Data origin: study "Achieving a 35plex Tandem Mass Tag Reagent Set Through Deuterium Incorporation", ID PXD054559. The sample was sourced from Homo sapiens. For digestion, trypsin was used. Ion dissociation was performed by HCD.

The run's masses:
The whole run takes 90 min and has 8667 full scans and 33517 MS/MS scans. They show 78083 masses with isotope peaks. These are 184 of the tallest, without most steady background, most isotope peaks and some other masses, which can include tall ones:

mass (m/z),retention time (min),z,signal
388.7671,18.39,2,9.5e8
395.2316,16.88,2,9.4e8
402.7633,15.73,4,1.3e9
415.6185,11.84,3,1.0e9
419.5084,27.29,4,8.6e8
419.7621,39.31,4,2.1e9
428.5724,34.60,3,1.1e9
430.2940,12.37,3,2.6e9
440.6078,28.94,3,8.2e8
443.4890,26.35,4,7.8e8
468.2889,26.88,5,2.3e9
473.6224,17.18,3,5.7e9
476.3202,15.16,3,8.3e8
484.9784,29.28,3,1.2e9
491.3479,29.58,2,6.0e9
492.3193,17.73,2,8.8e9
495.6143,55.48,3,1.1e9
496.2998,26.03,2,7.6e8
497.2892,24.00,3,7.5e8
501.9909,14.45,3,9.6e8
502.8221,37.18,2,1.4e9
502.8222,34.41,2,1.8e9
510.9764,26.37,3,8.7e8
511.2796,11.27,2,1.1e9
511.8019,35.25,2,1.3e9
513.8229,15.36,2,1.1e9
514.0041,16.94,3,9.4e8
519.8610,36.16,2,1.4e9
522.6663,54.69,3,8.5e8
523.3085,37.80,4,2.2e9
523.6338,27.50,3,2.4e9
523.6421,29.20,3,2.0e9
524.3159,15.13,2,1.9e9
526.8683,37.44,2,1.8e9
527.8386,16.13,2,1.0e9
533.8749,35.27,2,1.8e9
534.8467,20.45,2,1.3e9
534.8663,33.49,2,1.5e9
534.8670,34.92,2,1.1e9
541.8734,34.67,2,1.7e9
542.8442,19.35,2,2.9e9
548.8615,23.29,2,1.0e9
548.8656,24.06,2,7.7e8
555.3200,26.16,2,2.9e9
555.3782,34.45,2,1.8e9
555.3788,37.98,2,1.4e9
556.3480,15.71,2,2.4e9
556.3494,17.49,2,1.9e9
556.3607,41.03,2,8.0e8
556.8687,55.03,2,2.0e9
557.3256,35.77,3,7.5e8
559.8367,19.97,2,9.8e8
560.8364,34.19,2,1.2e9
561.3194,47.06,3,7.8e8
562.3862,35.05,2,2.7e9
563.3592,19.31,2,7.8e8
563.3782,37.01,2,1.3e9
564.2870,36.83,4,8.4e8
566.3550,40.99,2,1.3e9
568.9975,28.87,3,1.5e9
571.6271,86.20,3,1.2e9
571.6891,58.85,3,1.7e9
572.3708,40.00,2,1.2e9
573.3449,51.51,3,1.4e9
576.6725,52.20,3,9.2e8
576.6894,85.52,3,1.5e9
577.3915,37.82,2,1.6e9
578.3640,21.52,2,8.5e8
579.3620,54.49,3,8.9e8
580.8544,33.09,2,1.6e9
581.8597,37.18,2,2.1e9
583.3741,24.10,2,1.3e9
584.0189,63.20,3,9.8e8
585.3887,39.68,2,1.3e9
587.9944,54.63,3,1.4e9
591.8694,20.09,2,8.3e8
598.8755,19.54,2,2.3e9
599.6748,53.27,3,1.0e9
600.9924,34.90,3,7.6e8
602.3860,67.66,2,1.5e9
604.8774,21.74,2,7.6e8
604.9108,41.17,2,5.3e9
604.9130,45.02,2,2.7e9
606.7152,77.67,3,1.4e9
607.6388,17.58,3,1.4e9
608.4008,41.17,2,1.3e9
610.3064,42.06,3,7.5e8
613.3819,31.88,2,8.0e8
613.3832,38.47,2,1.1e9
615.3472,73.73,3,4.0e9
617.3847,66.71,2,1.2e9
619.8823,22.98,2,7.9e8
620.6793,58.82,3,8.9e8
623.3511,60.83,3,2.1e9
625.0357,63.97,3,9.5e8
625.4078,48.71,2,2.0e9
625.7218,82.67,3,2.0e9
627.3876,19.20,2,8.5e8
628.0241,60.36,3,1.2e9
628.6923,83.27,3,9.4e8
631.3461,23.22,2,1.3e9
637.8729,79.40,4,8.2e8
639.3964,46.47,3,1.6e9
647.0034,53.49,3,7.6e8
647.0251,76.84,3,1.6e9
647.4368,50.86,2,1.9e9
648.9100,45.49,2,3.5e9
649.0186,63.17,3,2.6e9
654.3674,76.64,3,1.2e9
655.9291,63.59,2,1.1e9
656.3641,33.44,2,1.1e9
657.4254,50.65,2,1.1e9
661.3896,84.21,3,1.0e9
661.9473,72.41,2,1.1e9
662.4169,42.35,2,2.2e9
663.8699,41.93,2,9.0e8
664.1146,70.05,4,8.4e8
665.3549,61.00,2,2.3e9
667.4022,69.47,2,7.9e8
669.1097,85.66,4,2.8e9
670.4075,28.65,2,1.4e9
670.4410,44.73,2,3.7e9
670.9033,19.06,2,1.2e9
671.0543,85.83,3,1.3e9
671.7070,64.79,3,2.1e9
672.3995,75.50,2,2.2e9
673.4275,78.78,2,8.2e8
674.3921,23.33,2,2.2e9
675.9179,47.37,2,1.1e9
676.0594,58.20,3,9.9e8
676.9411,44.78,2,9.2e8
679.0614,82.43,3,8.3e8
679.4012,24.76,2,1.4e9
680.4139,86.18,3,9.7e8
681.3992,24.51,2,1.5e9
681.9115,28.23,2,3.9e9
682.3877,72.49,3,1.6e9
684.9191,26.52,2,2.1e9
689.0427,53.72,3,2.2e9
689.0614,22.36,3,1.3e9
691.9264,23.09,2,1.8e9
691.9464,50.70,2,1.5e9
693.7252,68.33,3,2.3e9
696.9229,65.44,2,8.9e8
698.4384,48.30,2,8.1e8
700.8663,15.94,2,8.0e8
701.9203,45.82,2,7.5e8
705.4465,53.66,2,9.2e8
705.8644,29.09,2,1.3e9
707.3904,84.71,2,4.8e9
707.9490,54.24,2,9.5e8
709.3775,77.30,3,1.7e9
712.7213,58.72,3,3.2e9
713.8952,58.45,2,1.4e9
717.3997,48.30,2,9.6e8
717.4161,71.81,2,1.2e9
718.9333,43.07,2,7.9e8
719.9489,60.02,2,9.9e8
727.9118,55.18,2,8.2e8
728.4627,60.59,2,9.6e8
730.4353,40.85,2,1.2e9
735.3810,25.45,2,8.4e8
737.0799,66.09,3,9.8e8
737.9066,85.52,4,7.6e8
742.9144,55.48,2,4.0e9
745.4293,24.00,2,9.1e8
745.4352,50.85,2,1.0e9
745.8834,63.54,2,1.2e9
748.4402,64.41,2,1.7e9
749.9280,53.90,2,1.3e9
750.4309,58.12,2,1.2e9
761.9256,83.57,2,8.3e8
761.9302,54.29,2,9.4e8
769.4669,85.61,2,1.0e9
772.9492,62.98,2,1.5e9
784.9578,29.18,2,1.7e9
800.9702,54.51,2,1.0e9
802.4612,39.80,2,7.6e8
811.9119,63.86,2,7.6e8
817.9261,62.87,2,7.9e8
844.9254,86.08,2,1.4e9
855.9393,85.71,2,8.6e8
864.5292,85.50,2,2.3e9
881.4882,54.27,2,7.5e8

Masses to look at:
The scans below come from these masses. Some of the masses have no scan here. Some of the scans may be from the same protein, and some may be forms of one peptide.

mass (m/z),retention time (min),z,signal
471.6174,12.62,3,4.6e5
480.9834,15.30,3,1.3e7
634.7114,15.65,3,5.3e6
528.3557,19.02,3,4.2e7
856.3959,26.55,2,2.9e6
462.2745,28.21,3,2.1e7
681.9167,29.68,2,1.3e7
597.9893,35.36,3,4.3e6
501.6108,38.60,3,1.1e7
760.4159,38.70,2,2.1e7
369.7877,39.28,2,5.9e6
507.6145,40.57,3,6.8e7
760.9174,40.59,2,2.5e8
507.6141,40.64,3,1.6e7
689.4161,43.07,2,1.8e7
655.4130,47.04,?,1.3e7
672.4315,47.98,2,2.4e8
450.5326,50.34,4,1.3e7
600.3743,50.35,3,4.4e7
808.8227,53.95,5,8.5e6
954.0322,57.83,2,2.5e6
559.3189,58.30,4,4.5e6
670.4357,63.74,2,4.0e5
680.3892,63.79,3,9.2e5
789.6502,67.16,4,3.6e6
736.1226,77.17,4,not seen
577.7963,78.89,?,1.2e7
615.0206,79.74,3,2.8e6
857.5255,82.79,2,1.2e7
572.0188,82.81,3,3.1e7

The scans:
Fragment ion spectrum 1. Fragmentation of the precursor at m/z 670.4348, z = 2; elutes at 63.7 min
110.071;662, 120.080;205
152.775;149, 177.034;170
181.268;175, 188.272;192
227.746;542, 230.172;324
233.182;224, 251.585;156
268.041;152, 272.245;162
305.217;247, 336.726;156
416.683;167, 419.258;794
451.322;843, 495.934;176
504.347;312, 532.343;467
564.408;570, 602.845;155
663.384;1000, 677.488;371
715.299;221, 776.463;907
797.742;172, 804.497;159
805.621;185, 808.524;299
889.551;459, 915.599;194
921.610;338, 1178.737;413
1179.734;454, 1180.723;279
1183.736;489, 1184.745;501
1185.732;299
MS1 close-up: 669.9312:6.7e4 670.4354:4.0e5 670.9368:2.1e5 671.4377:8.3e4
Labelled peaks: {"y1 +K[+304.2071]": 451.322, "y2 +L": 564.408, "y3 +L": 677.488, "y4 +M": 808.524, "y5 +I": 921.610, "b2 +[+304.2071]-GG": 419.258, "b3 +I": 532.343, "b4 +M": 663.384, "b5 +L": 776.463, "b6 +L": 889.551, "a3": 504.347, "intact tag": 305.217}
Candidates, best first: {"[+304.2071]-GGIMLLK[+304.2071]": "98%"}
From: Exosome complex component RRP45 (EXOSC9, Q06265)

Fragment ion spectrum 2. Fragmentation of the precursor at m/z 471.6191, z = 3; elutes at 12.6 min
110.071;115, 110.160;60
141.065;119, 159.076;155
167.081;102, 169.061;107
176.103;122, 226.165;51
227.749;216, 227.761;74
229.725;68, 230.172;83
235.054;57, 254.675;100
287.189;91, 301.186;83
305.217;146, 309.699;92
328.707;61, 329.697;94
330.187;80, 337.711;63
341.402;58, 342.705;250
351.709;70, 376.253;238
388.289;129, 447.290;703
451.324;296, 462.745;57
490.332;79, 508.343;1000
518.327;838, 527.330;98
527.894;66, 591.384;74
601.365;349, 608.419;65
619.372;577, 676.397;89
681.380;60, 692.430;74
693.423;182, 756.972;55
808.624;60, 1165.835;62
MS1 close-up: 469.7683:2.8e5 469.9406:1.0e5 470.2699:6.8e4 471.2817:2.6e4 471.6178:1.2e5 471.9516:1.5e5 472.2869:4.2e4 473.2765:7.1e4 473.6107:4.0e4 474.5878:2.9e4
Labelled peaks: {"y1 +K[+304.2071]": 451.324, "y1++": 226.165, "y2 +G": 508.343, "y2++": 254.675, "y4 +GQ": 693.423, "b1 +[+304.2071]-A": 376.253, "b2 +A": 447.290, "b3 +A": 518.327, "b4 +T": 619.372, "y4-NH3": 676.397, "b4-H2O": 601.365, "a3": 490.332, "a4": 591.384, "internal-TG-H2O": 141.065, "internal-TG": 159.076, "intact tag": 305.217}
Candidates, best first: {"[+304.2071]-AAATTGQGK[+304.2071]": "99%"}
From: Zinc finger protein 516 (ZNF516, Q92618)

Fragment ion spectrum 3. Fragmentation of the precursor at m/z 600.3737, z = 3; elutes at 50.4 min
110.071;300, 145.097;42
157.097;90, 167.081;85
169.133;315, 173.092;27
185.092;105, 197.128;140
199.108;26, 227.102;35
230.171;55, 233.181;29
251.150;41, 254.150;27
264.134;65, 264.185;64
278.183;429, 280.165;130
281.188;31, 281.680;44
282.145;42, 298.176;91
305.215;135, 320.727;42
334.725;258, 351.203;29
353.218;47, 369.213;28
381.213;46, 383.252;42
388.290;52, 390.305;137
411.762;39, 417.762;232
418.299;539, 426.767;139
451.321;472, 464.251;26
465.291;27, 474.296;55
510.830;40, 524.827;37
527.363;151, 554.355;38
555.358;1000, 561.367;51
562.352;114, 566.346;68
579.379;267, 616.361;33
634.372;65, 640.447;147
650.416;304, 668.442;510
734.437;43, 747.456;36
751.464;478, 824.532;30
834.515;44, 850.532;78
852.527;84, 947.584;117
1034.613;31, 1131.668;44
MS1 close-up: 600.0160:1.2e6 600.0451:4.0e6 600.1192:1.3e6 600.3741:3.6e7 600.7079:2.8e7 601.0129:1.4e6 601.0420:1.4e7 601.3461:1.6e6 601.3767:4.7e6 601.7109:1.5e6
Labelled peaks: {"y1 +K[+304.2071]": 451.321, "y2 +Q": 579.379, "y3 +A": 650.416, "y4 +T": 751.464, "y5 +V": 850.532, "y6 +P": 947.584, "y6++": 474.296, "y7 +S": 1034.613, "y8 +P": 1131.668, "b1 +[+304.2071]-I": 418.299, "b2 +H": 555.358, "b2++": 278.183, "b3 +L": 668.442, "b3++": 334.725, "b4++ +P": 383.252, "b5 +S": 852.527, "b5++": 426.767, "b7++ +PV": 524.827, "y2-H2O": 561.367, "y2-NH3": 562.352, "y2-NH3++": 281.680, "y4-NH3": 734.437, "y6-H2O++": 465.291, "b5-H2O": 834.515, "b5-H2O++": 417.762, "a1": 390.305, "a2": 527.363, "a3": 640.447, "a5": 824.532, "internal-TA-CO": 145.097, "internal-PS-CO": 157.097, "internal-PS-H2O": 167.081, "internal-PV-CO": 169.133, "internal-TA": 173.092, "internal-PS": 185.092, "internal-PV": 197.128, "internal-HL": 251.150, "internal-PSP-H2O": 264.134, "internal-LPS-H2O": 280.165, "internal-PSP": 282.145, "internal-LPS": 298.176, "internal-PVTA": 369.213, "internal-PSPV": 381.213, "immonium H": 110.071, "intact tag": 305.215}
Candidates, best first: {"[+304.2071]-IHLPSPVTAQK[+304.2071]": "99%"}
From: Elongation factor 2 (EEF2, P13639)

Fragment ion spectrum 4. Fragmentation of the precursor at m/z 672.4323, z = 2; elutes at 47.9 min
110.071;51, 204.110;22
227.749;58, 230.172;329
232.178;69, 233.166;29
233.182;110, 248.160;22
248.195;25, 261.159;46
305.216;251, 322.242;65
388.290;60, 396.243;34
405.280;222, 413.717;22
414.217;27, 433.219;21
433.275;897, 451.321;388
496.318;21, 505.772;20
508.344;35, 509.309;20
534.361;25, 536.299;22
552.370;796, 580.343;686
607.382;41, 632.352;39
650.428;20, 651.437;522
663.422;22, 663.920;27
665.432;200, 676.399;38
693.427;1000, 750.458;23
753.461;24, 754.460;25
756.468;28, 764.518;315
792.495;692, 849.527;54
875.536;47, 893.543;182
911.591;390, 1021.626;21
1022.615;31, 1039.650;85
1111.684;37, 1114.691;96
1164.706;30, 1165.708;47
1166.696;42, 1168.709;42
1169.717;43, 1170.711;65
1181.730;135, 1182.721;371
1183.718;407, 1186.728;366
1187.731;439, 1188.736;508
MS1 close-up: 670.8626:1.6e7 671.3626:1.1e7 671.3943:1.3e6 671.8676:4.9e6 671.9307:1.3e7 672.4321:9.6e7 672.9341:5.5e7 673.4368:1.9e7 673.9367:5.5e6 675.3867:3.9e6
Labelled peaks: none
Candidates, best first: unidentified

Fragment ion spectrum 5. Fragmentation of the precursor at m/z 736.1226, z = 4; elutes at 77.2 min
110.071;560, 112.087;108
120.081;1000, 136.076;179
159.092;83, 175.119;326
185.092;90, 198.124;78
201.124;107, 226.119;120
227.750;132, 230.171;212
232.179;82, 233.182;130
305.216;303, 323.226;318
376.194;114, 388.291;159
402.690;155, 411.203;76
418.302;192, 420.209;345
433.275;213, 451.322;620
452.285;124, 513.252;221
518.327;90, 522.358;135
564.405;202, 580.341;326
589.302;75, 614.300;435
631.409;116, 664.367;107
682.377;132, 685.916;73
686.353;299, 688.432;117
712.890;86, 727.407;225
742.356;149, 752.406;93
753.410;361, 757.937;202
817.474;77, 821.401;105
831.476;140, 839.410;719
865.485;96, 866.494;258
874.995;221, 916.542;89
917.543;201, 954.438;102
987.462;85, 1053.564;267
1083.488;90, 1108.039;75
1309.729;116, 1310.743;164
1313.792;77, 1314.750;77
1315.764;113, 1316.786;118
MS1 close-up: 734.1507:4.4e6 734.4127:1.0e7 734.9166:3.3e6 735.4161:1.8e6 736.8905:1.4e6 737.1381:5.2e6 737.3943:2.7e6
Labelled peaks: {"y1 +R": 175.119, "y6": 589.302, "y7 +P": 686.353, "y20++": 987.462, "y22++ +LQ": 1108.039, "b1 +[+304.2071]-Q": 433.275, "b2 +F": 580.341, "b3 +F": 727.407, "b6-H2O": 1053.564, "immonium R-NH3": 112.087, "immonium F": 120.081, "intact tag": 305.216}
Candidates, best first: {"[+304.2071]-QFFLQCLNLRPSAAGDSCPGTQAGR": "75%"}
From: Zinc finger protein 516 (ZNF516, Q92618), if the peptide is right

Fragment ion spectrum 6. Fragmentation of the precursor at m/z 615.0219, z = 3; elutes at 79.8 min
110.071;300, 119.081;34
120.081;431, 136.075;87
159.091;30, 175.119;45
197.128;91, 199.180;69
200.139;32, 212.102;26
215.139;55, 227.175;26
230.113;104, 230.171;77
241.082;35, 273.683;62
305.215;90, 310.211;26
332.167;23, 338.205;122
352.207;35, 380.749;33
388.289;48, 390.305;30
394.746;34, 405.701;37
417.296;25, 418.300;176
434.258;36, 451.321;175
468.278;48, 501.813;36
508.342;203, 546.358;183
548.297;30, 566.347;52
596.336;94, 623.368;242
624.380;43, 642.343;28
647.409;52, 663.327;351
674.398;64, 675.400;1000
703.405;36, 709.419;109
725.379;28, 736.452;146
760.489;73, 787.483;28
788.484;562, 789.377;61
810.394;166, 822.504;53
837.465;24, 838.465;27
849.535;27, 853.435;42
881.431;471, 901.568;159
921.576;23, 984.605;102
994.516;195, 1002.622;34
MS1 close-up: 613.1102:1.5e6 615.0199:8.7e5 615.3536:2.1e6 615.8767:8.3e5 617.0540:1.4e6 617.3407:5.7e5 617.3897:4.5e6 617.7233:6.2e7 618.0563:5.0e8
Labelled peaks: {"y1 +K[+304.2071]": 451.321, "y2 +G": 508.342, "y3 +D": 623.368, "y4 +I": 736.452, "y5 +I": 849.535, "b1 +[+304.2071]-E": 434.258, "b2 +N": 548.297, "b3 +D": 663.327, "b4 +F": 810.394, "b5 +A": 881.431, "b6 +L": 994.516, "a5": 853.435, "immonium F": 120.081, "intact tag": 305.215}
Candidates, best first: {"[+304.2071]-ENDFALIIDGK[+304.2071]": "99%"}
From: Phospholipid-transporting ATPase IA (ATP8A1, Q9Y2Q0)

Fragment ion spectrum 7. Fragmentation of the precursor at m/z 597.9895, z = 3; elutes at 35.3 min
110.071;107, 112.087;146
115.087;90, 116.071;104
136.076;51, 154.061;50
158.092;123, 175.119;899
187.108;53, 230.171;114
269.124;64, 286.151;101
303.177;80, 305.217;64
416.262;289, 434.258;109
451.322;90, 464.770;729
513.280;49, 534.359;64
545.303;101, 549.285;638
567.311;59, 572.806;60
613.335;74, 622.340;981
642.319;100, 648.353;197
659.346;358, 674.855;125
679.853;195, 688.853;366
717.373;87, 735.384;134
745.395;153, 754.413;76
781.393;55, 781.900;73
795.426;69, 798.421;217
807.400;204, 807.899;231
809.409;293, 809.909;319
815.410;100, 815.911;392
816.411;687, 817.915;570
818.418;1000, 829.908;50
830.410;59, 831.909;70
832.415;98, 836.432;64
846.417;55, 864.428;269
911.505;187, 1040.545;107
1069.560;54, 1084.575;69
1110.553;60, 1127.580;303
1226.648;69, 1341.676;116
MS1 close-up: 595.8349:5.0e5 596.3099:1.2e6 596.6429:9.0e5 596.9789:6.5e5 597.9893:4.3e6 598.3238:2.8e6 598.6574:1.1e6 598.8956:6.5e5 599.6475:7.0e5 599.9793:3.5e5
Labelled peaks: {"y1 +R": 175.119, "y2 +Q": 303.177, "y3 +L": 416.262, "y4 +E": 545.303, "y5 +N": 659.346, "y7++ +LR": 464.770, "y9++ +SE": 572.806, "y10++ +V": 622.340, "y11++ +D": 679.853, "b1 +[+304.2071]-E": 434.258, "b2 +D": 549.285, "b3 +V": 648.353, "b4 +S": 735.384, "b5 +E": 864.428, "b7++ +LR": 567.311, "b9++ +NE": 688.853, "b10++ +L": 745.395, "y1-NH3": 158.092, "y2-NH3": 286.151, "y5-NH3": 642.319, "y6-NH3": 798.421, "y7-NH3": 911.505, "y8-NH3": 1040.545, "y9-NH3": 1127.580, "y10-NH3": 1226.648, "y10-H2O++": 613.335, "y11-NH3": 1341.676, "b4-H2O": 717.373, "b5-H2O": 846.417, "a5": 836.432, "internal-VS": 187.108, "internal-ELRN": 513.280, "immonium R-NH3": 112.087, "intact tag": 305.217}
Candidates, best first: {"[+304.2071]-EDVSELRNELQR": "99%"}
From: Mediator of RNA polymerase II transcription subunit 28 (MED28, Q9H204)

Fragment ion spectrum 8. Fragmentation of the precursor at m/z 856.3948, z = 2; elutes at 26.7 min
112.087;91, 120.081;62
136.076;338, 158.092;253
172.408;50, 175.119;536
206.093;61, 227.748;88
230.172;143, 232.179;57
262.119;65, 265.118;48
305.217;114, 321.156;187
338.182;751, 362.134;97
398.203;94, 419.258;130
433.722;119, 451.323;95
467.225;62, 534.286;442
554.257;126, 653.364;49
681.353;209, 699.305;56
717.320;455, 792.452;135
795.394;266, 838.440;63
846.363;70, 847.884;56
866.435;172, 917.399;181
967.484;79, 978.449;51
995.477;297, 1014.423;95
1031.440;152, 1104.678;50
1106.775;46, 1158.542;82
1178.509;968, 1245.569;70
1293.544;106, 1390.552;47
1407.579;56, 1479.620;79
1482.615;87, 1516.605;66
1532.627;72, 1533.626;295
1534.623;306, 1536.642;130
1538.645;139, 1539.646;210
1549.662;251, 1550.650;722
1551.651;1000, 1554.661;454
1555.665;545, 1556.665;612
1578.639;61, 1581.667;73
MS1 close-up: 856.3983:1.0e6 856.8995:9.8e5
Labelled peaks: {"y1 +R": 175.119, "y2 +Y": 338.182, "y3 +E": 467.225, "y4 +S": 554.257, "y5 +Y": 717.320, "y6 +E": 846.363, "y7 +A": 917.399, "y8 +N": 1031.440, "y9 +F": 1178.509, "y10 +D": 1293.544, "b1 +[+304.2071]-N": 419.258, "b2 +D": 534.286, "b3 +F": 681.353, "b4 +N": 795.394, "b5 +A": 866.435, "b6 +E": 995.477, "b7 +Y": 1158.542, "b8 +S": 1245.569, "y1-NH3": 158.092, "y2-NH3": 321.156, "y5-H2O": 699.305, "y8-NH3": 1014.423, "b6-NH3": 978.449, "a3": 653.364, "a5": 838.440, "a6": 967.484, "prec-NH3++": 847.884, "internal-FN": 262.119, "immonium R-NH3": 112.087, "immonium F": 120.081, "immonium Y": 136.076, "intact tag": 305.217}
Candidates, best first: {"[+304.2071]-NDFNAEYSEYR": "99%"}
From: RNA polymerase II elongation factor ELL (ELL, P55199)

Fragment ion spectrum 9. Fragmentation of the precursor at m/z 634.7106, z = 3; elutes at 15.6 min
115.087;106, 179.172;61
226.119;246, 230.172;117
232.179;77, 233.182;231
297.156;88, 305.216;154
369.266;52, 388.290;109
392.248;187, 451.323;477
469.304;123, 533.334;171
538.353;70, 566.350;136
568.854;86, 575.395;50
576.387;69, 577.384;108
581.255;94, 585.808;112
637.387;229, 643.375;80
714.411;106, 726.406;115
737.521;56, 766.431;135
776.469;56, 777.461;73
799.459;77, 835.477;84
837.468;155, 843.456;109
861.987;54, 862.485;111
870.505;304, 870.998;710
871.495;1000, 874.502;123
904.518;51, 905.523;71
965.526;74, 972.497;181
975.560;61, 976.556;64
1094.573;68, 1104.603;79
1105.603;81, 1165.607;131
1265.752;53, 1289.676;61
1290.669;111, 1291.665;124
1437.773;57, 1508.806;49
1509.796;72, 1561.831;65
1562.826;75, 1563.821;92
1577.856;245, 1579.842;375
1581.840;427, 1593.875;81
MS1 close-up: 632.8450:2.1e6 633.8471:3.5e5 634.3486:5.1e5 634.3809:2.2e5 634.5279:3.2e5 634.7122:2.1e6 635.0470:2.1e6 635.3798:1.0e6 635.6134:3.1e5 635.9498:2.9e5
Labelled peaks: {"y1 +K[+304.2071]": 451.323, "y3 +EG": 637.387, "y7": 965.526, "y8 +E": 1094.573, "y9 +A": 1165.607, "b1 +[+304.2071]-K[+304.2071]": 737.521, "b1++": 369.266, "b3++ +AE": 469.304, "b7": 1265.752, "b9++ +EG": 726.406, "intact tag": 305.216}
Candidates, best first: {"[+304.2071]-K[+304.2071]AEGSPSEGK[+304.2071]": "90%"}
From: Ribosome-binding protein 1 (RRBP1, Q9P2E9)

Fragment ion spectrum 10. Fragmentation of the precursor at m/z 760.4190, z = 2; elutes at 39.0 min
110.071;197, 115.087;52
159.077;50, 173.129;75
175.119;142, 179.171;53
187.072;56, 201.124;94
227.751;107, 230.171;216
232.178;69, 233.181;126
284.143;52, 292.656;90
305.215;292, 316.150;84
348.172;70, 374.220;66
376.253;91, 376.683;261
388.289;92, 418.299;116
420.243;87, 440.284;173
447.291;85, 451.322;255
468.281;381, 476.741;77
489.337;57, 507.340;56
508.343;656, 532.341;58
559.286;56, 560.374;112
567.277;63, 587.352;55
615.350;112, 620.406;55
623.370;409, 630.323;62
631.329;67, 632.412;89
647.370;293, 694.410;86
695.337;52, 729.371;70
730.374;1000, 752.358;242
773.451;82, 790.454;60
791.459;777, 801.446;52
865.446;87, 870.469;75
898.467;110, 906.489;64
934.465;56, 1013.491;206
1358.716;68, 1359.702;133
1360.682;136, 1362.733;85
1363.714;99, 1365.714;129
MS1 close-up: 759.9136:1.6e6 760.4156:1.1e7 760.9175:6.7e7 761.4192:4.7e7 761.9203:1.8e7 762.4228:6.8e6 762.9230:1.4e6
Labelled peaks: {"y1 +K[+304.2071]": 451.322, "y2 +G": 508.343, "b1 +[+304.2071]-Y": 468.281, "b2 +F": 615.350, "b3 +D": 730.374, "b5 +PA": 898.467, "y5-NH3": 773.451, "a1": 440.284, "a2": 587.352, "a5": 870.469, "intact tag": 305.215}
Candidates, best first: {"[+304.2071]-YFDPANGK[+304.2071]": "90%"}
From: Elongation factor 2 (EEF2, P13639)

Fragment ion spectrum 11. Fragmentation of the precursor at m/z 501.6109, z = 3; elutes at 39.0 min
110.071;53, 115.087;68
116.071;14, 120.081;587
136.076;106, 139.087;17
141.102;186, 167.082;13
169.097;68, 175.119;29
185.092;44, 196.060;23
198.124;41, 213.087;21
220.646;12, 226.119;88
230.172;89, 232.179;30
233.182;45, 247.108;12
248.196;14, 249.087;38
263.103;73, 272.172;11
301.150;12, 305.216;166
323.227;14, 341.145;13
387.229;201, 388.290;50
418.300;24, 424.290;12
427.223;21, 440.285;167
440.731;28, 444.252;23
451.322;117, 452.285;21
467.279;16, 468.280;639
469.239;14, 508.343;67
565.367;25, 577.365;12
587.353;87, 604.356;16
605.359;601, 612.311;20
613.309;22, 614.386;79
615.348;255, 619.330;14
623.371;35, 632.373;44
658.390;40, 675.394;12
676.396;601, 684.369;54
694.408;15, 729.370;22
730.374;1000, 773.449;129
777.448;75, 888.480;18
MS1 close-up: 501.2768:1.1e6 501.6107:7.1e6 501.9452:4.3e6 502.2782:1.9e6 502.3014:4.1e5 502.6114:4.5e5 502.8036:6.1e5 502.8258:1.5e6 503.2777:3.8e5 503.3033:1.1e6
Compared with scan 10, this peptide measures about 17.01 Da lighter. Shared peaks include that scan's b1, b2, b3, y1 and y2.
Labelled peaks: {"y1 +K[+304.2071]": 451.322, "y2 +G": 508.343, "y3 +N[-17.0265]": 605.359, "y4 +A": 676.396, "y5 +P": 773.449, "y5++": 387.229, "y6 +D": 888.480, "b1 +[+304.2071]-Y": 468.280, "b2 +F": 615.348, "b3 +D": 730.374, "y4-H2O": 658.390, "a1": 440.285, "a2": 587.353, "internal-PA-CO": 141.102, "internal-PA": 169.097, "internal-DP-CO": 185.092, "internal-DP": 213.087, "internal-FD": 263.103, "immonium F": 120.081, "immonium Y": 136.076, "intact tag": 305.216}
Candidates, best first: {"[+304.2071]-YFDPAN[-17.0265]GK[+304.2071]": "75%"}
From: Elongation factor 2 (EEF2, P13639), if the peptide is right

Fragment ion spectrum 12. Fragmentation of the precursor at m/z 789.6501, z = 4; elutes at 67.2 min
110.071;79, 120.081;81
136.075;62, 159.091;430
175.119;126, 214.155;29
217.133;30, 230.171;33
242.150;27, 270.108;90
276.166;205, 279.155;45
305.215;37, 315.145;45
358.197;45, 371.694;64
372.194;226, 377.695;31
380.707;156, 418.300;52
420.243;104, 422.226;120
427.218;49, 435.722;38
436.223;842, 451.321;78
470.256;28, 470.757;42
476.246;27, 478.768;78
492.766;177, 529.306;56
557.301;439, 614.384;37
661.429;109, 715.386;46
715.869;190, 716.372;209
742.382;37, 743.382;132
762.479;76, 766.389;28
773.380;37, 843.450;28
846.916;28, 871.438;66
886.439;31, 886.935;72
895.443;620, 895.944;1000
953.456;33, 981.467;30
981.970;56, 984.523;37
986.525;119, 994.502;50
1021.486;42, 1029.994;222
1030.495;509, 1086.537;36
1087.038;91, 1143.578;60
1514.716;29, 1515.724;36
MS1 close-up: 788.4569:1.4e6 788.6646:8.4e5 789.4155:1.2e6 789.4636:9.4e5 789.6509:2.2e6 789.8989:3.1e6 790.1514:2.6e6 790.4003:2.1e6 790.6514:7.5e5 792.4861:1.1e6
Labelled peaks: {"y1 +R": 175.119, "y2 +T": 276.166, "y4 +AE": 476.246, "y9": 986.525, "y13++": 715.869, "y14++ +D": 773.380, "y15++ +F": 846.916, "y16++ +P": 895.443, "y18++ +GD": 981.467, "y19++ +P": 1029.994, "y20++ +L": 1086.537, "b1 +[+304.2071]-D": 420.243, "b2 +H": 557.301, "b2++": 279.155, "b3 +W": 743.382, "b3++": 372.194, "b4 +Q": 871.438, "b4++": 436.223, "b5 +I": 984.523, "b5++": 492.766, "b24+++": 994.502, "y16-H2O++": 886.439, "y16-NH3++": 886.935, "y19-NH3++": 1021.486, "b4-H2O++": 427.218, "a2": 529.306, "a3": 715.386, "internal-QI-CO": 214.155, "internal-QI": 242.150, "internal-PGD": 270.108, "internal-WQ": 315.145, "immonium H": 110.071, "immonium F": 120.081, "immonium W": 159.091, "intact tag": 305.215, "y13++ isotope": 716.372, "y16++ isotope": 895.944, "y18++ isotope": 981.970, "y19++ isotope": 1030.495, "y20++ isotope": 1087.038}
Candidates, best first: {"[+304.2071]-DHWQILPGDPFDNSSRPSQVVAETR": "99%"}
From: Elongation factor 2 (EEF2, P13639)

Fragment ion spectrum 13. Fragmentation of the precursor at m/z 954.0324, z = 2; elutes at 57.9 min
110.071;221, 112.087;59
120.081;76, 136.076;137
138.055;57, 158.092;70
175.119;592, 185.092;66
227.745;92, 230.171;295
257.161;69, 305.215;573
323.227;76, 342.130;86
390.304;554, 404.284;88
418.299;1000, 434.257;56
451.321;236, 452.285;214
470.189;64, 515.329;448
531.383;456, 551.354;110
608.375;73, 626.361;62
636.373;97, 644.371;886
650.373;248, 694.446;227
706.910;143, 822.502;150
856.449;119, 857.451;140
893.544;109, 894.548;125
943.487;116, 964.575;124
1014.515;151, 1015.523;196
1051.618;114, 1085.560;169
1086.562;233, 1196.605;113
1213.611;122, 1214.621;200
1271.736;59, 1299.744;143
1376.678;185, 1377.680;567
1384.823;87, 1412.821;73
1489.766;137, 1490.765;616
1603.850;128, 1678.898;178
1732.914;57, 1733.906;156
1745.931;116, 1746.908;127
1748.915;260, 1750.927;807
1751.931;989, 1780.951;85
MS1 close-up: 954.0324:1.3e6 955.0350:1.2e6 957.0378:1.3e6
Labelled peaks: {"y1 +R": 175.119, "y5": 515.329, "y6 +E": 644.371, "y8 +PD": 856.449, "y9 +S": 943.487, "y10 +A": 1014.515, "y11 +A": 1085.560, "y12 +Q": 1213.611, "y13 +Y": 1376.678, "y14 +I": 1489.766, "b1 +[+304.2071]-I": 418.299, "b2 +I": 531.383, "b3 +Y": 694.446, "b4 +Q": 822.502, "b5 +A": 893.544, "b6 +A": 964.575, "b7 +S": 1051.618, "y1-NH3": 158.092, "y2-NH3": 257.161, "y6-H2O": 626.361, "y12-NH3": 1196.605, "a1": 390.304, "internal-SP": 185.092, "internal-PDE": 342.130, "internal-PDEGA": 470.189, "immonium R-NH3": 112.087, "immonium Y": 136.076, "intact tag": 305.215}
Candidates, best first: {"[+304.2071]-IIYQAASPDEGALVR": "99%"}
From: Phospholipid-transporting ATPase IA (ATP8A1, Q9Y2Q0)

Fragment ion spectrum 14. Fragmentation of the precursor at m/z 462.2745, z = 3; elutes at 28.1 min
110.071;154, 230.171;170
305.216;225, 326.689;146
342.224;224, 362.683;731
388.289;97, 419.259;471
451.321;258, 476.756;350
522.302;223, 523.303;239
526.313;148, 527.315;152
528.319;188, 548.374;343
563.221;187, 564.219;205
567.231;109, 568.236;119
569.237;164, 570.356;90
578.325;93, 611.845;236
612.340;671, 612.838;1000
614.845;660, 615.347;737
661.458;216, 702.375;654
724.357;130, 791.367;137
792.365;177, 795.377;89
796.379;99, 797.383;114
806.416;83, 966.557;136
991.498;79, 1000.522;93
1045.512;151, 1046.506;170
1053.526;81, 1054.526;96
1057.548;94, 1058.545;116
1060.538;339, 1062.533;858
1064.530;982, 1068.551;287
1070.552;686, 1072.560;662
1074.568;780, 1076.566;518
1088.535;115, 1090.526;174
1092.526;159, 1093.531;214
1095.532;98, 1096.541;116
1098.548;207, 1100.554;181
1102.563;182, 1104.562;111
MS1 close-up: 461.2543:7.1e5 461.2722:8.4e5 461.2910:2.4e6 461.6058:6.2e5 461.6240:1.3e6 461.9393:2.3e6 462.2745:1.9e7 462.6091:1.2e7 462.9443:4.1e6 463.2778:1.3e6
Labelled peaks: {"y1 +K[+304.2071]": 451.321, "y2 +P": 548.374, "y3 +L": 661.458, "y6 +PAD[+21.9819]": 966.557, "b1 +[+304.2071]-N": 419.259, "b4 +PAD[+21.9819]": 724.357, "intact tag": 305.216}
Candidates, best first: {"[+304.2071]-NPADLPK[+304.2071] with a sodium ion in place of a proton (+21.982 Da); the site is not settled": "40%"}
From: Elongation factor 2 (EEF2, P13639), if the peptide is right

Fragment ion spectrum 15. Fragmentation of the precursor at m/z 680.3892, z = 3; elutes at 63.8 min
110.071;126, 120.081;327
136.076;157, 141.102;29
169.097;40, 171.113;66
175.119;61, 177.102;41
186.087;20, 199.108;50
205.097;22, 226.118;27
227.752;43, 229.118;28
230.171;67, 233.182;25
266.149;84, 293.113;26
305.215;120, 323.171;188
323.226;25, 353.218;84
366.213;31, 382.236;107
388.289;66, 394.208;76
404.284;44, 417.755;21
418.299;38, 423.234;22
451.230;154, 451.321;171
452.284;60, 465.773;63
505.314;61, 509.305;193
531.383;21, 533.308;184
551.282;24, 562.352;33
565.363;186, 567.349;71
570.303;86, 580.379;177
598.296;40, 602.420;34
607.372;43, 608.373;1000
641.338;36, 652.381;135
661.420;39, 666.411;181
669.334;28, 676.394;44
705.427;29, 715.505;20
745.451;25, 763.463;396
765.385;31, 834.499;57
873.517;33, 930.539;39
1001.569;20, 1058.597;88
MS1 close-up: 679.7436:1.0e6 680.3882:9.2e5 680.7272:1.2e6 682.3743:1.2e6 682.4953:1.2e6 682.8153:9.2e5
Labelled peaks: {"y1 +K[+304.2071]": 451.321, "y2 +N": 565.363, "y3 +T": 666.411, "y4 +P": 763.463, "y4++": 382.236, "y5 +A": 834.499, "y5++": 417.755, "b1 +[+304.2071]-F": 452.284, "b2 +G": 509.305, "b3 +V": 608.373, "b4 +P": 705.427, "b6 +PA": 873.517, "b7 +G": 930.539, "b8 +A": 1001.569, "b9 +G": 1058.597, "y4-H2O": 745.451, "a3": 580.379, "internal-PA-CO": 141.102, "internal-PA": 169.097, "internal-PT-CO": 171.113, "internal-GF-CO": 177.102, "internal-GAG": 186.087, "internal-PT": 199.108, "internal-GF": 205.097, "internal-PAG": 226.118, "internal-PPA": 266.149, "internal-PPAG": 323.171, "internal-PPAGA": 394.208, "internal-PPAGAG": 451.230, "immonium F": 120.081, "intact tag": 305.215}
Candidates, best first: {"[+304.2071]-FGVPPAGAGFAPTNK[+304.2071]": "99%"}
From: Zinc finger protein 516 (ZNF516, Q92618)

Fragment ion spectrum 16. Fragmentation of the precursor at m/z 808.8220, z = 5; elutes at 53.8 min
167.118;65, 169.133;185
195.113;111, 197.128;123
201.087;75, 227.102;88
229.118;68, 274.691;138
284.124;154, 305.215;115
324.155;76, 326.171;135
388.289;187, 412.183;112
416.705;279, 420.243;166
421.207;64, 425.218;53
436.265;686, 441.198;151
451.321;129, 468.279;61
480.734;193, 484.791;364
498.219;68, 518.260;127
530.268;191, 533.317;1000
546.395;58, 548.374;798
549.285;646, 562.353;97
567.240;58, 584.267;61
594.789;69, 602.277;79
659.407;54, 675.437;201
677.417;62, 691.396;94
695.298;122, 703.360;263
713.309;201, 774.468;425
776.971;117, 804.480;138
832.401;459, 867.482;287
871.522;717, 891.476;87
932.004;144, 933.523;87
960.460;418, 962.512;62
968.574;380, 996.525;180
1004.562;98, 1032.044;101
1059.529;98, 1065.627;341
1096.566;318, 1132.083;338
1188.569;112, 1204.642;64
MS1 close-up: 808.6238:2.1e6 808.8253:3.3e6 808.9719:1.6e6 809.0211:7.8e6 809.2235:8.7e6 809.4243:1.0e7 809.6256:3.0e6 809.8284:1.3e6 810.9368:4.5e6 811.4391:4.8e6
Labelled peaks: {"y1 +K[+304.2071]": 451.321, "y2 +P": 548.374, "y2++": 274.691, "y3 +E": 677.417, "y4 +P": 774.468, "y5 +P": 871.522, "y5++": 436.265, "y6 +P": 968.574, "y6++": 484.791, "y7 +P": 1065.627, "y7++": 533.317, "b1 +[+304.2071]-D": 420.243, "b2 +E": 549.285, "b4 +PG": 703.360, "b5 +E": 832.401, "b6 +Q": 960.460, "b7 +V": 1059.529, "b8 +E": 1188.569, "b10++ +LK[+304.2071]": 867.482, "b11++ +E": 932.004, "b12++ +E": 996.525, "b13++ +A": 1032.044, "b14++ +E": 1096.566, "b15++ +A": 1132.083, "y3-H2O": 659.407, "internal-PP-CO": 167.118, "internal-PV-CO": 169.133, "internal-PP": 195.113, "internal-PV": 197.128, "internal-EA": 201.087, "internal-EP": 227.102, "internal-VE": 229.118, "internal-EPG": 284.124, "internal-PPE": 324.155, "internal-PVE": 326.171, "internal-PGEQ": 412.183, "internal-PPPE": 421.207, "internal-PVED": 441.198, "internal-PVEDG": 498.219, "internal-PPPPE": 518.260, "internal-LK[+304.2071]": 546.395, "internal-K[+304.2071]E": 562.353, "internal-ELK[+304.2071]": 675.437, "internal-K[+304.2071]EE": 691.396, "internal-ELK[+304.2071]E": 804.480, "intact tag": 305.215}
Candidates, best first: {"[+304.2071]-DEPGEQVELK[+304.2071]EEAEAPVEDGSQPPPPEPK[+304.2071]": "99%"}
From: Hypoxia up-regulated protein 1 (HYOU1, Q9Y4L1)

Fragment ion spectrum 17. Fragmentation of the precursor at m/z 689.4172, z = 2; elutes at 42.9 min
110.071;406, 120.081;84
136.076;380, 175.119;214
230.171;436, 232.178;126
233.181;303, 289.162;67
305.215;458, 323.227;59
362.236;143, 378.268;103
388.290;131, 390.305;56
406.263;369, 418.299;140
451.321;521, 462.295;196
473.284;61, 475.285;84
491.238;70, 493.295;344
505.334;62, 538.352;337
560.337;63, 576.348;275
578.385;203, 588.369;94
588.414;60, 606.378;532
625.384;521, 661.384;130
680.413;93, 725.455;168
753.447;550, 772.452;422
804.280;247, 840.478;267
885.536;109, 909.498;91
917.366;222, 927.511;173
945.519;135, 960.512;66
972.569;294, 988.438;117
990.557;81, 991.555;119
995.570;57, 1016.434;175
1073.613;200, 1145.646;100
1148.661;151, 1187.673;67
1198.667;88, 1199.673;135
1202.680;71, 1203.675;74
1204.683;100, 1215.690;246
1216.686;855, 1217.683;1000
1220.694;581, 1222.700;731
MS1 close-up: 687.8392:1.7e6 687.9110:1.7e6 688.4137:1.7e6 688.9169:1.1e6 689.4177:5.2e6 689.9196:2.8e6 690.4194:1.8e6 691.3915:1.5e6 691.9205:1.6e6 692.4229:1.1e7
Labelled peaks: {"y1 +K[+304.2071]": 451.321, "y2 +S": 538.352, "y3 +S": 625.384, "y4 +F": 772.452, "y5 +L": 885.536, "y6 +S": 972.569, "b1 +[+304.2071]-T": 406.263, "b2 +S": 493.295, "b3 +L": 606.378, "b4 +F": 753.447, "b5 +S": 840.478, "b6 +S": 927.511, "b2-H2O": 475.285, "b3-H2O": 588.369, "b6-H2O": 909.498, "a1": 378.268, "a3": 578.385, "a4": 725.455, "prec-H2O++": 680.413, "immonium F": 120.081, "intact tag": 305.215}
Candidates, best first: {"[+304.2071]-TSLFSSK[+304.2071]": "99%"}
From: Nucleoporin NDC1 (NDC1, Q9BTX1)

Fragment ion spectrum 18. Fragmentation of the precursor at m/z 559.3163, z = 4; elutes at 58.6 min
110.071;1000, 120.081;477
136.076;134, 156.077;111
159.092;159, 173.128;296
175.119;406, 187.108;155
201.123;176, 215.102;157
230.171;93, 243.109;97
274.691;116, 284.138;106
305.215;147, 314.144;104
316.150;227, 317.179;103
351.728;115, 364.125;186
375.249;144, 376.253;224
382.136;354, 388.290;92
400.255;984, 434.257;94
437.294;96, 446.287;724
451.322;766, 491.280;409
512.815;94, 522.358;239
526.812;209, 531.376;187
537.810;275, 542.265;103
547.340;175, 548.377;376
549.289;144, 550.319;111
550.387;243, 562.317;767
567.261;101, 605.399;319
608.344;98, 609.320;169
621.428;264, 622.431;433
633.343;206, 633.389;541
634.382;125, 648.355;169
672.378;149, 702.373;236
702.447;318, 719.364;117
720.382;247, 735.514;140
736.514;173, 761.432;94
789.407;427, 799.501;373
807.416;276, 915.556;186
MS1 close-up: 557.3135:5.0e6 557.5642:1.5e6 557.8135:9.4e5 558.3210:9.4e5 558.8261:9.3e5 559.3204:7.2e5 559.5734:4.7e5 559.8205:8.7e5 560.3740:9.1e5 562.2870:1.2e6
Labelled peaks: {"y1 +K[+304.2071]": 451.322, "y2 +A": 522.358, "y3 +T[-18.0106]": 605.399, "y4 +P": 702.447, "y4++": 351.728, "y5 +P": 799.501, "y5++": 400.255, "b1 +[+304.2071]-A": 376.253, "b2 +D": 491.280, "b3 +A": 562.317, "b5 +AS": 720.382, "b6 +S": 807.416, "b5-H2O": 702.373, "b6-H2O": 789.407, "internal-TVD": 316.150, "intact tag": 305.215}
Candidates, best first: {"[+304.2071]-ADAASSLTVDVTPPT[-18.0106]AK[+304.2071]": "90%"}
From: Golgi reassembly-stacking protein 2 (GORASP2, Q9H8Y8)

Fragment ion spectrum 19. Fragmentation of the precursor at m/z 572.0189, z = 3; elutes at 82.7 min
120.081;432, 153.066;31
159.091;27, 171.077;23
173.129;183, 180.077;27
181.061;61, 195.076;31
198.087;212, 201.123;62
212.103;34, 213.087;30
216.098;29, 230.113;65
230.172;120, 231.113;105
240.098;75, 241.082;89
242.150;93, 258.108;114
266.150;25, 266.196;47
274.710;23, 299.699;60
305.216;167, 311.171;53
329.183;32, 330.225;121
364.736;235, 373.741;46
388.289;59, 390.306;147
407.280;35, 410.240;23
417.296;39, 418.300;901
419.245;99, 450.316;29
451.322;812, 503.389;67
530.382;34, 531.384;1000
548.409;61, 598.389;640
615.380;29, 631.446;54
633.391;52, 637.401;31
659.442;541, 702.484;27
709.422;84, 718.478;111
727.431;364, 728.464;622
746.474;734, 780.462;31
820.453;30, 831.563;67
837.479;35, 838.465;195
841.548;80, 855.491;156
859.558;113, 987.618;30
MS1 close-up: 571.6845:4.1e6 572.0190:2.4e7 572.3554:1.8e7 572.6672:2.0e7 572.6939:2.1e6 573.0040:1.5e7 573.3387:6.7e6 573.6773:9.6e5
Labelled peaks: {"y1 +K[+304.2071]": 451.322, "y2 +F": 598.389, "y2++": 299.699, "y3 +E": 727.431, "y4 +Q": 855.491, "b1 +[+304.2071]-L": 418.300, "b2 +I": 531.384, "b3 +Q": 659.442, "b4 +S": 746.474, "b5 +L": 859.558, "b6 +Q": 987.618, "y3-H2O": 709.422, "y4-H2O": 837.479, "y4-NH3": 838.465, "y4-H2O++": 419.245, "b4-H2O": 728.464, "b5-H2O": 841.548, "a1": 390.306, "a2": 503.389, "a3": 631.446, "a4": 718.478, "a5": 831.563, "internal-SL-CO": 173.129, "internal-QS-H2O": 198.087, "internal-SL": 201.123, "internal-QS": 216.098, "internal-QE-CO": 230.113, "internal-QE-H2O": 240.098, "internal-IQ": 242.150, "internal-QE": 258.108, "internal-IQS-H2O": 311.171, "internal-IQS": 329.183, "immonium F": 120.081, "intact tag": 305.216}
Candidates, best first: {"[+304.2071]-LIQSLQEFK[+304.2071]": "99%"}
From: Transcription elongation factor A protein-like 9 (TCEAL9, Q9UHQ7)

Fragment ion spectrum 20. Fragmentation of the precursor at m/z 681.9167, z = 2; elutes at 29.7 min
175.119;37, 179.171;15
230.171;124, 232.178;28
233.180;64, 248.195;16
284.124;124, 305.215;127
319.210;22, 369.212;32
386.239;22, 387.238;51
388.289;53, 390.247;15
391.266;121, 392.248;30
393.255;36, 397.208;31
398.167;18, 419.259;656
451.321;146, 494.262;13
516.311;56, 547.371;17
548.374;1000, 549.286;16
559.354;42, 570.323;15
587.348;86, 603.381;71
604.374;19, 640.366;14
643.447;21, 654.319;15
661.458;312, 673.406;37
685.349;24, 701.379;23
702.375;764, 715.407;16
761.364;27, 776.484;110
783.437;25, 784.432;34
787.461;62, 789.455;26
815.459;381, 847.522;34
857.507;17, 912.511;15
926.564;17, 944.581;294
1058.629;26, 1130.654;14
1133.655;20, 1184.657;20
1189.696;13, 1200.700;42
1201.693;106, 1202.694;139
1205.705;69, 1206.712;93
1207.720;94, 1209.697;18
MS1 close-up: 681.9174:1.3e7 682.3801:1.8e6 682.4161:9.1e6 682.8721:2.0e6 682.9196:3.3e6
Labelled peaks: {"y1 +K[+304.2071]": 451.321, "y2 +P": 548.374, "y3 +L": 661.458, "y4 +D": 776.484, "y5 +A": 847.522, "y6 +P": 944.581, "b1 +[+304.2071]-N": 419.259, "b2 +P": 516.311, "b3 +A": 587.348, "b4 +D": 702.375, "b5 +L": 815.459, "b6 +P": 912.511, "y3-H2O": 643.447, "y6-H2O": 926.564, "b3-NH3": 570.323, "b4-NH3": 685.349, "a1": 391.266, "a3": 559.354, "a5": 787.461, "prec-NH3++": 673.406, "internal-PAD": 284.124, "internal-PADL": 397.208, "internal-PADLP": 494.262, "intact tag": 305.215}
Candidates, best first: {"[+304.2071]-NPADLPK[+304.2071]": "99%"}
From: Elongation factor 2 (EEF2, P13639)

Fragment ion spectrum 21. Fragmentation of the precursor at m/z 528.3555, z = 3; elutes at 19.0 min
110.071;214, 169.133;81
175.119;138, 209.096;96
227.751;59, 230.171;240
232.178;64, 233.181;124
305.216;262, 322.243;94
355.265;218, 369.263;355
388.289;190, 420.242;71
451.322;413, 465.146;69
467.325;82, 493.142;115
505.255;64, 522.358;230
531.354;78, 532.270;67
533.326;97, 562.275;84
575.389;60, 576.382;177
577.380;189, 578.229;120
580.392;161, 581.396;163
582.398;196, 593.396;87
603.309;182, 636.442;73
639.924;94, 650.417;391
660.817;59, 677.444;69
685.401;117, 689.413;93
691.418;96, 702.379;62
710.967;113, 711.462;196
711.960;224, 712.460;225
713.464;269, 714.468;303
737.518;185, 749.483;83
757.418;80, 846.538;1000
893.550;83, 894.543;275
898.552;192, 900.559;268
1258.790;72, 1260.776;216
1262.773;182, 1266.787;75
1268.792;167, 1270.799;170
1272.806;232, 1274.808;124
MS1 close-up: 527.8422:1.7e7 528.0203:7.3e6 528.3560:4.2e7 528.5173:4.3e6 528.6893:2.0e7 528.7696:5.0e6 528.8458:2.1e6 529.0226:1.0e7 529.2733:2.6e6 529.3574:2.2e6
Labelled peaks: {"y1 +K[+304.2071]": 451.322, "y2 +A": 522.358, "y3 +A": 593.396, "y4 +G": 650.417, "y5 +V": 749.483, "y6 +P": 846.538, "b1 +[+304.2071]-K[+304.2071]": 737.518, "b1++": 369.263, "b3++ +PV": 467.325, "b5++ +GA": 531.354, "y3-H2O": 575.389, "intact tag": 305.216}
Candidates, best first: {"[+304.2071]-K[+304.2071]PVGAAK[+304.2071]": "99%"}
From: Histone H1.2 (H1-2, P16403)

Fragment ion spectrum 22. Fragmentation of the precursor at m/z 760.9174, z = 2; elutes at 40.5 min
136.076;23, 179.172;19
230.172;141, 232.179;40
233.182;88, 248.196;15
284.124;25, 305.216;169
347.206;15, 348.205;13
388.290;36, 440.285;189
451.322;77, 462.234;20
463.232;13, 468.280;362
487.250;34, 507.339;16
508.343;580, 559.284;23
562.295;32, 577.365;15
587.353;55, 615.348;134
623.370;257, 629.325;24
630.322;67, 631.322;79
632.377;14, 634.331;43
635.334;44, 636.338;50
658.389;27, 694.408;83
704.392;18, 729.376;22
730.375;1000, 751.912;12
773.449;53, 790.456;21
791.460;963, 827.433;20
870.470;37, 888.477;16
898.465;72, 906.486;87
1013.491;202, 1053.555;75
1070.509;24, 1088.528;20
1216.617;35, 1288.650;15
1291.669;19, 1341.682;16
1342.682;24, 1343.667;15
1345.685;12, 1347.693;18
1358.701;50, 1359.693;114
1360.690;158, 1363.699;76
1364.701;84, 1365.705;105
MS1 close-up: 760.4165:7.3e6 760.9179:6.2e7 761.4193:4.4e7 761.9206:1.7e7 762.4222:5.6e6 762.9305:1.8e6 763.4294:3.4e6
Relative to scan 10, this peptide measures about 1.00 Da heavier. Shared peaks include that scan's b1, b2, b3, b5, y1 and y2.
Labelled peaks: {"y1 +K[+304.2071]": 451.322, "y2 +G": 508.343, "y3 +N[+0.9840]": 623.370, "y4 +A": 694.408, "y5 +P": 791.460, "y6 +D": 906.486, "y7 +F": 1053.555, "b1 +[+304.2071]-Y": 468.280, "b2 +F": 615.348, "b3 +D": 730.375, "b4 +P": 827.433, "b5 +A": 898.465, "b6 +N[+0.9840]": 1013.491, "b7 +G": 1070.509, "y6-H2O": 888.477, "a1": 440.285, "a2": 587.353, "a5": 870.470, "prec-H2O++": 751.912, "internal-DPA": 284.124, "immonium Y": 136.076, "intact tag": 305.216}
Candidates, best first: {"[+304.2071]-YFDPAN[+0.9840]GK[+304.2071]": "99%"}
From: Elongation factor 2 (EEF2, P13639)

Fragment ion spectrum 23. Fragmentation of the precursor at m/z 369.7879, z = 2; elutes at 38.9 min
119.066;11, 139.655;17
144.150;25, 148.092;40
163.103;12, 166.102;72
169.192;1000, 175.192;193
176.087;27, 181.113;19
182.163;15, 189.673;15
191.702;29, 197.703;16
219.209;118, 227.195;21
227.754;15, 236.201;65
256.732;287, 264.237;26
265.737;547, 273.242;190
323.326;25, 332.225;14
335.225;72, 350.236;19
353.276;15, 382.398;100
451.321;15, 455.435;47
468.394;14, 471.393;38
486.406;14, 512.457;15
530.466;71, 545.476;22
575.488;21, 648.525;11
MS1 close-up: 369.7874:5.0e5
Labelled peaks: none
Candidates, best first: no reliable match

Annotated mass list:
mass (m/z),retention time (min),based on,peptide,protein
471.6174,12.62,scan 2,[+304.2071]-AAATTGQGK[+304.2071],ZNF516
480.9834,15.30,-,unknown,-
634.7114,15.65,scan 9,[+304.2071]-K[+304.2071]AEGSPSEGK[+304.2071],RRBP1
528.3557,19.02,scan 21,[+304.2071]-K[+304.2071]PVGAAK[+304.2071],H1-2
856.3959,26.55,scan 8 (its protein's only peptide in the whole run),[+304.2071]-NDFNAEYSEYR,ELL (rests on one peptide)
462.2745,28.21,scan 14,[+304.2071]-NPADLPK[+304.2071] with a sodium ion in place of a proton (+21.982 Da) (unlocalised) (only a guess),"EEF2, if the peptide is right"
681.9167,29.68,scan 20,[+304.2071]-NPADLPK[+304.2071],EEF2
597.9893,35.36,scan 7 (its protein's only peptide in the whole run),[+304.2071]-EDVSELRNELQR,MED28 (rests on one peptide)
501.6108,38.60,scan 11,[+304.2071]-YFDPAN[-17.0265]GK[+304.2071] (uncertain),"EEF2, if the peptide is right"
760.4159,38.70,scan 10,[+304.2071]-YFDPANGK[+304.2071],EEF2
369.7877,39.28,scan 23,unknown,-
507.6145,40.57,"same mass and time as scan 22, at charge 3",[+304.2071]-YFDPAN[+0.9840]GK[+304.2071],EEF2
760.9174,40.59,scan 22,[+304.2071]-YFDPAN[+0.9840]GK[+304.2071],EEF2
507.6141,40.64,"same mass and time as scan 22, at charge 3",[+304.2071]-YFDPAN[+0.9840]GK[+304.2071],EEF2
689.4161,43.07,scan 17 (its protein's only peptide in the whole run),[+304.2071]-TSLFSSK[+304.2071],NDC1 (rests on one peptide)
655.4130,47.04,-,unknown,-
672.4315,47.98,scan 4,unknown,-
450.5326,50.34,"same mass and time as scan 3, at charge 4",[+304.2071]-IHLPSPVTAQK[+304.2071],EEF2
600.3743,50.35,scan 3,[+304.2071]-IHLPSPVTAQK[+304.2071],EEF2
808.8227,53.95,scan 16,[+304.2071]-DEPGEQVELK[+304.2071]EEAEAPVEDGSQPPPPEPK[+304.2071],HYOU1
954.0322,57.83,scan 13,[+304.2071]-IIYQAASPDEGALVR,ATP8A1
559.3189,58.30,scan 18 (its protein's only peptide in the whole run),[+304.2071]-ADAASSLTVDVTPPT[-18.0106]AK[+304.2071],GORASP2 (rests on one peptide)
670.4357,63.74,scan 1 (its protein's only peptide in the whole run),[+304.2071]-GGIMLLK[+304.2071],EXOSC9 (rests on one peptide)
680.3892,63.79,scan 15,[+304.2071]-FGVPPAGAGFAPTNK[+304.2071],ZNF516
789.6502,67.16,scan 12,[+304.2071]-DHWQILPGDPFDNSSRPSQVVAETR,EEF2
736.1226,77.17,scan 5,[+304.2071]-QFFLQCLNLRPSAAGDSCPGTQAGR (uncertain),"ZNF516, if the peptide is right"
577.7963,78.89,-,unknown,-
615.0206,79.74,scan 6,[+304.2071]-ENDFALIIDGK[+304.2071],ATP8A1
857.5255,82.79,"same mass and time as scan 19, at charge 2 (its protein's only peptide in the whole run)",[+304.2071]-LIQSLQEFK[+304.2071],TCEAL9 (rests on one peptide)
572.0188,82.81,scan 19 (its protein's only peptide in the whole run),[+304.2071]-LIQSLQEFK[+304.2071],TCEAL9 (rests on one peptide)

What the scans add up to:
- Scans 2 and 15: 2 peptides of Zinc finger protein 516 (ZNF516, Q92618). These scans cover residues 505-513 and 953-967 of its 1163 residues. Scan 5 may belong here too.
- Scans 3, 10, 12, 20 and 22: 4 peptides of Elongation factor 2 (EEF2, P13639). These scans cover residues 265-272, 356-366, 513-519 and 815-839 of its 858 residues. Scans 11 and 14 may belong here too.
- Scans 6 and 13: 2 peptides of Phospholipid-transporting ATPase IA (ATP8A1, Q9Y2Q0). These scans cover residues 499-513 and 737-747 of its 1164 residues.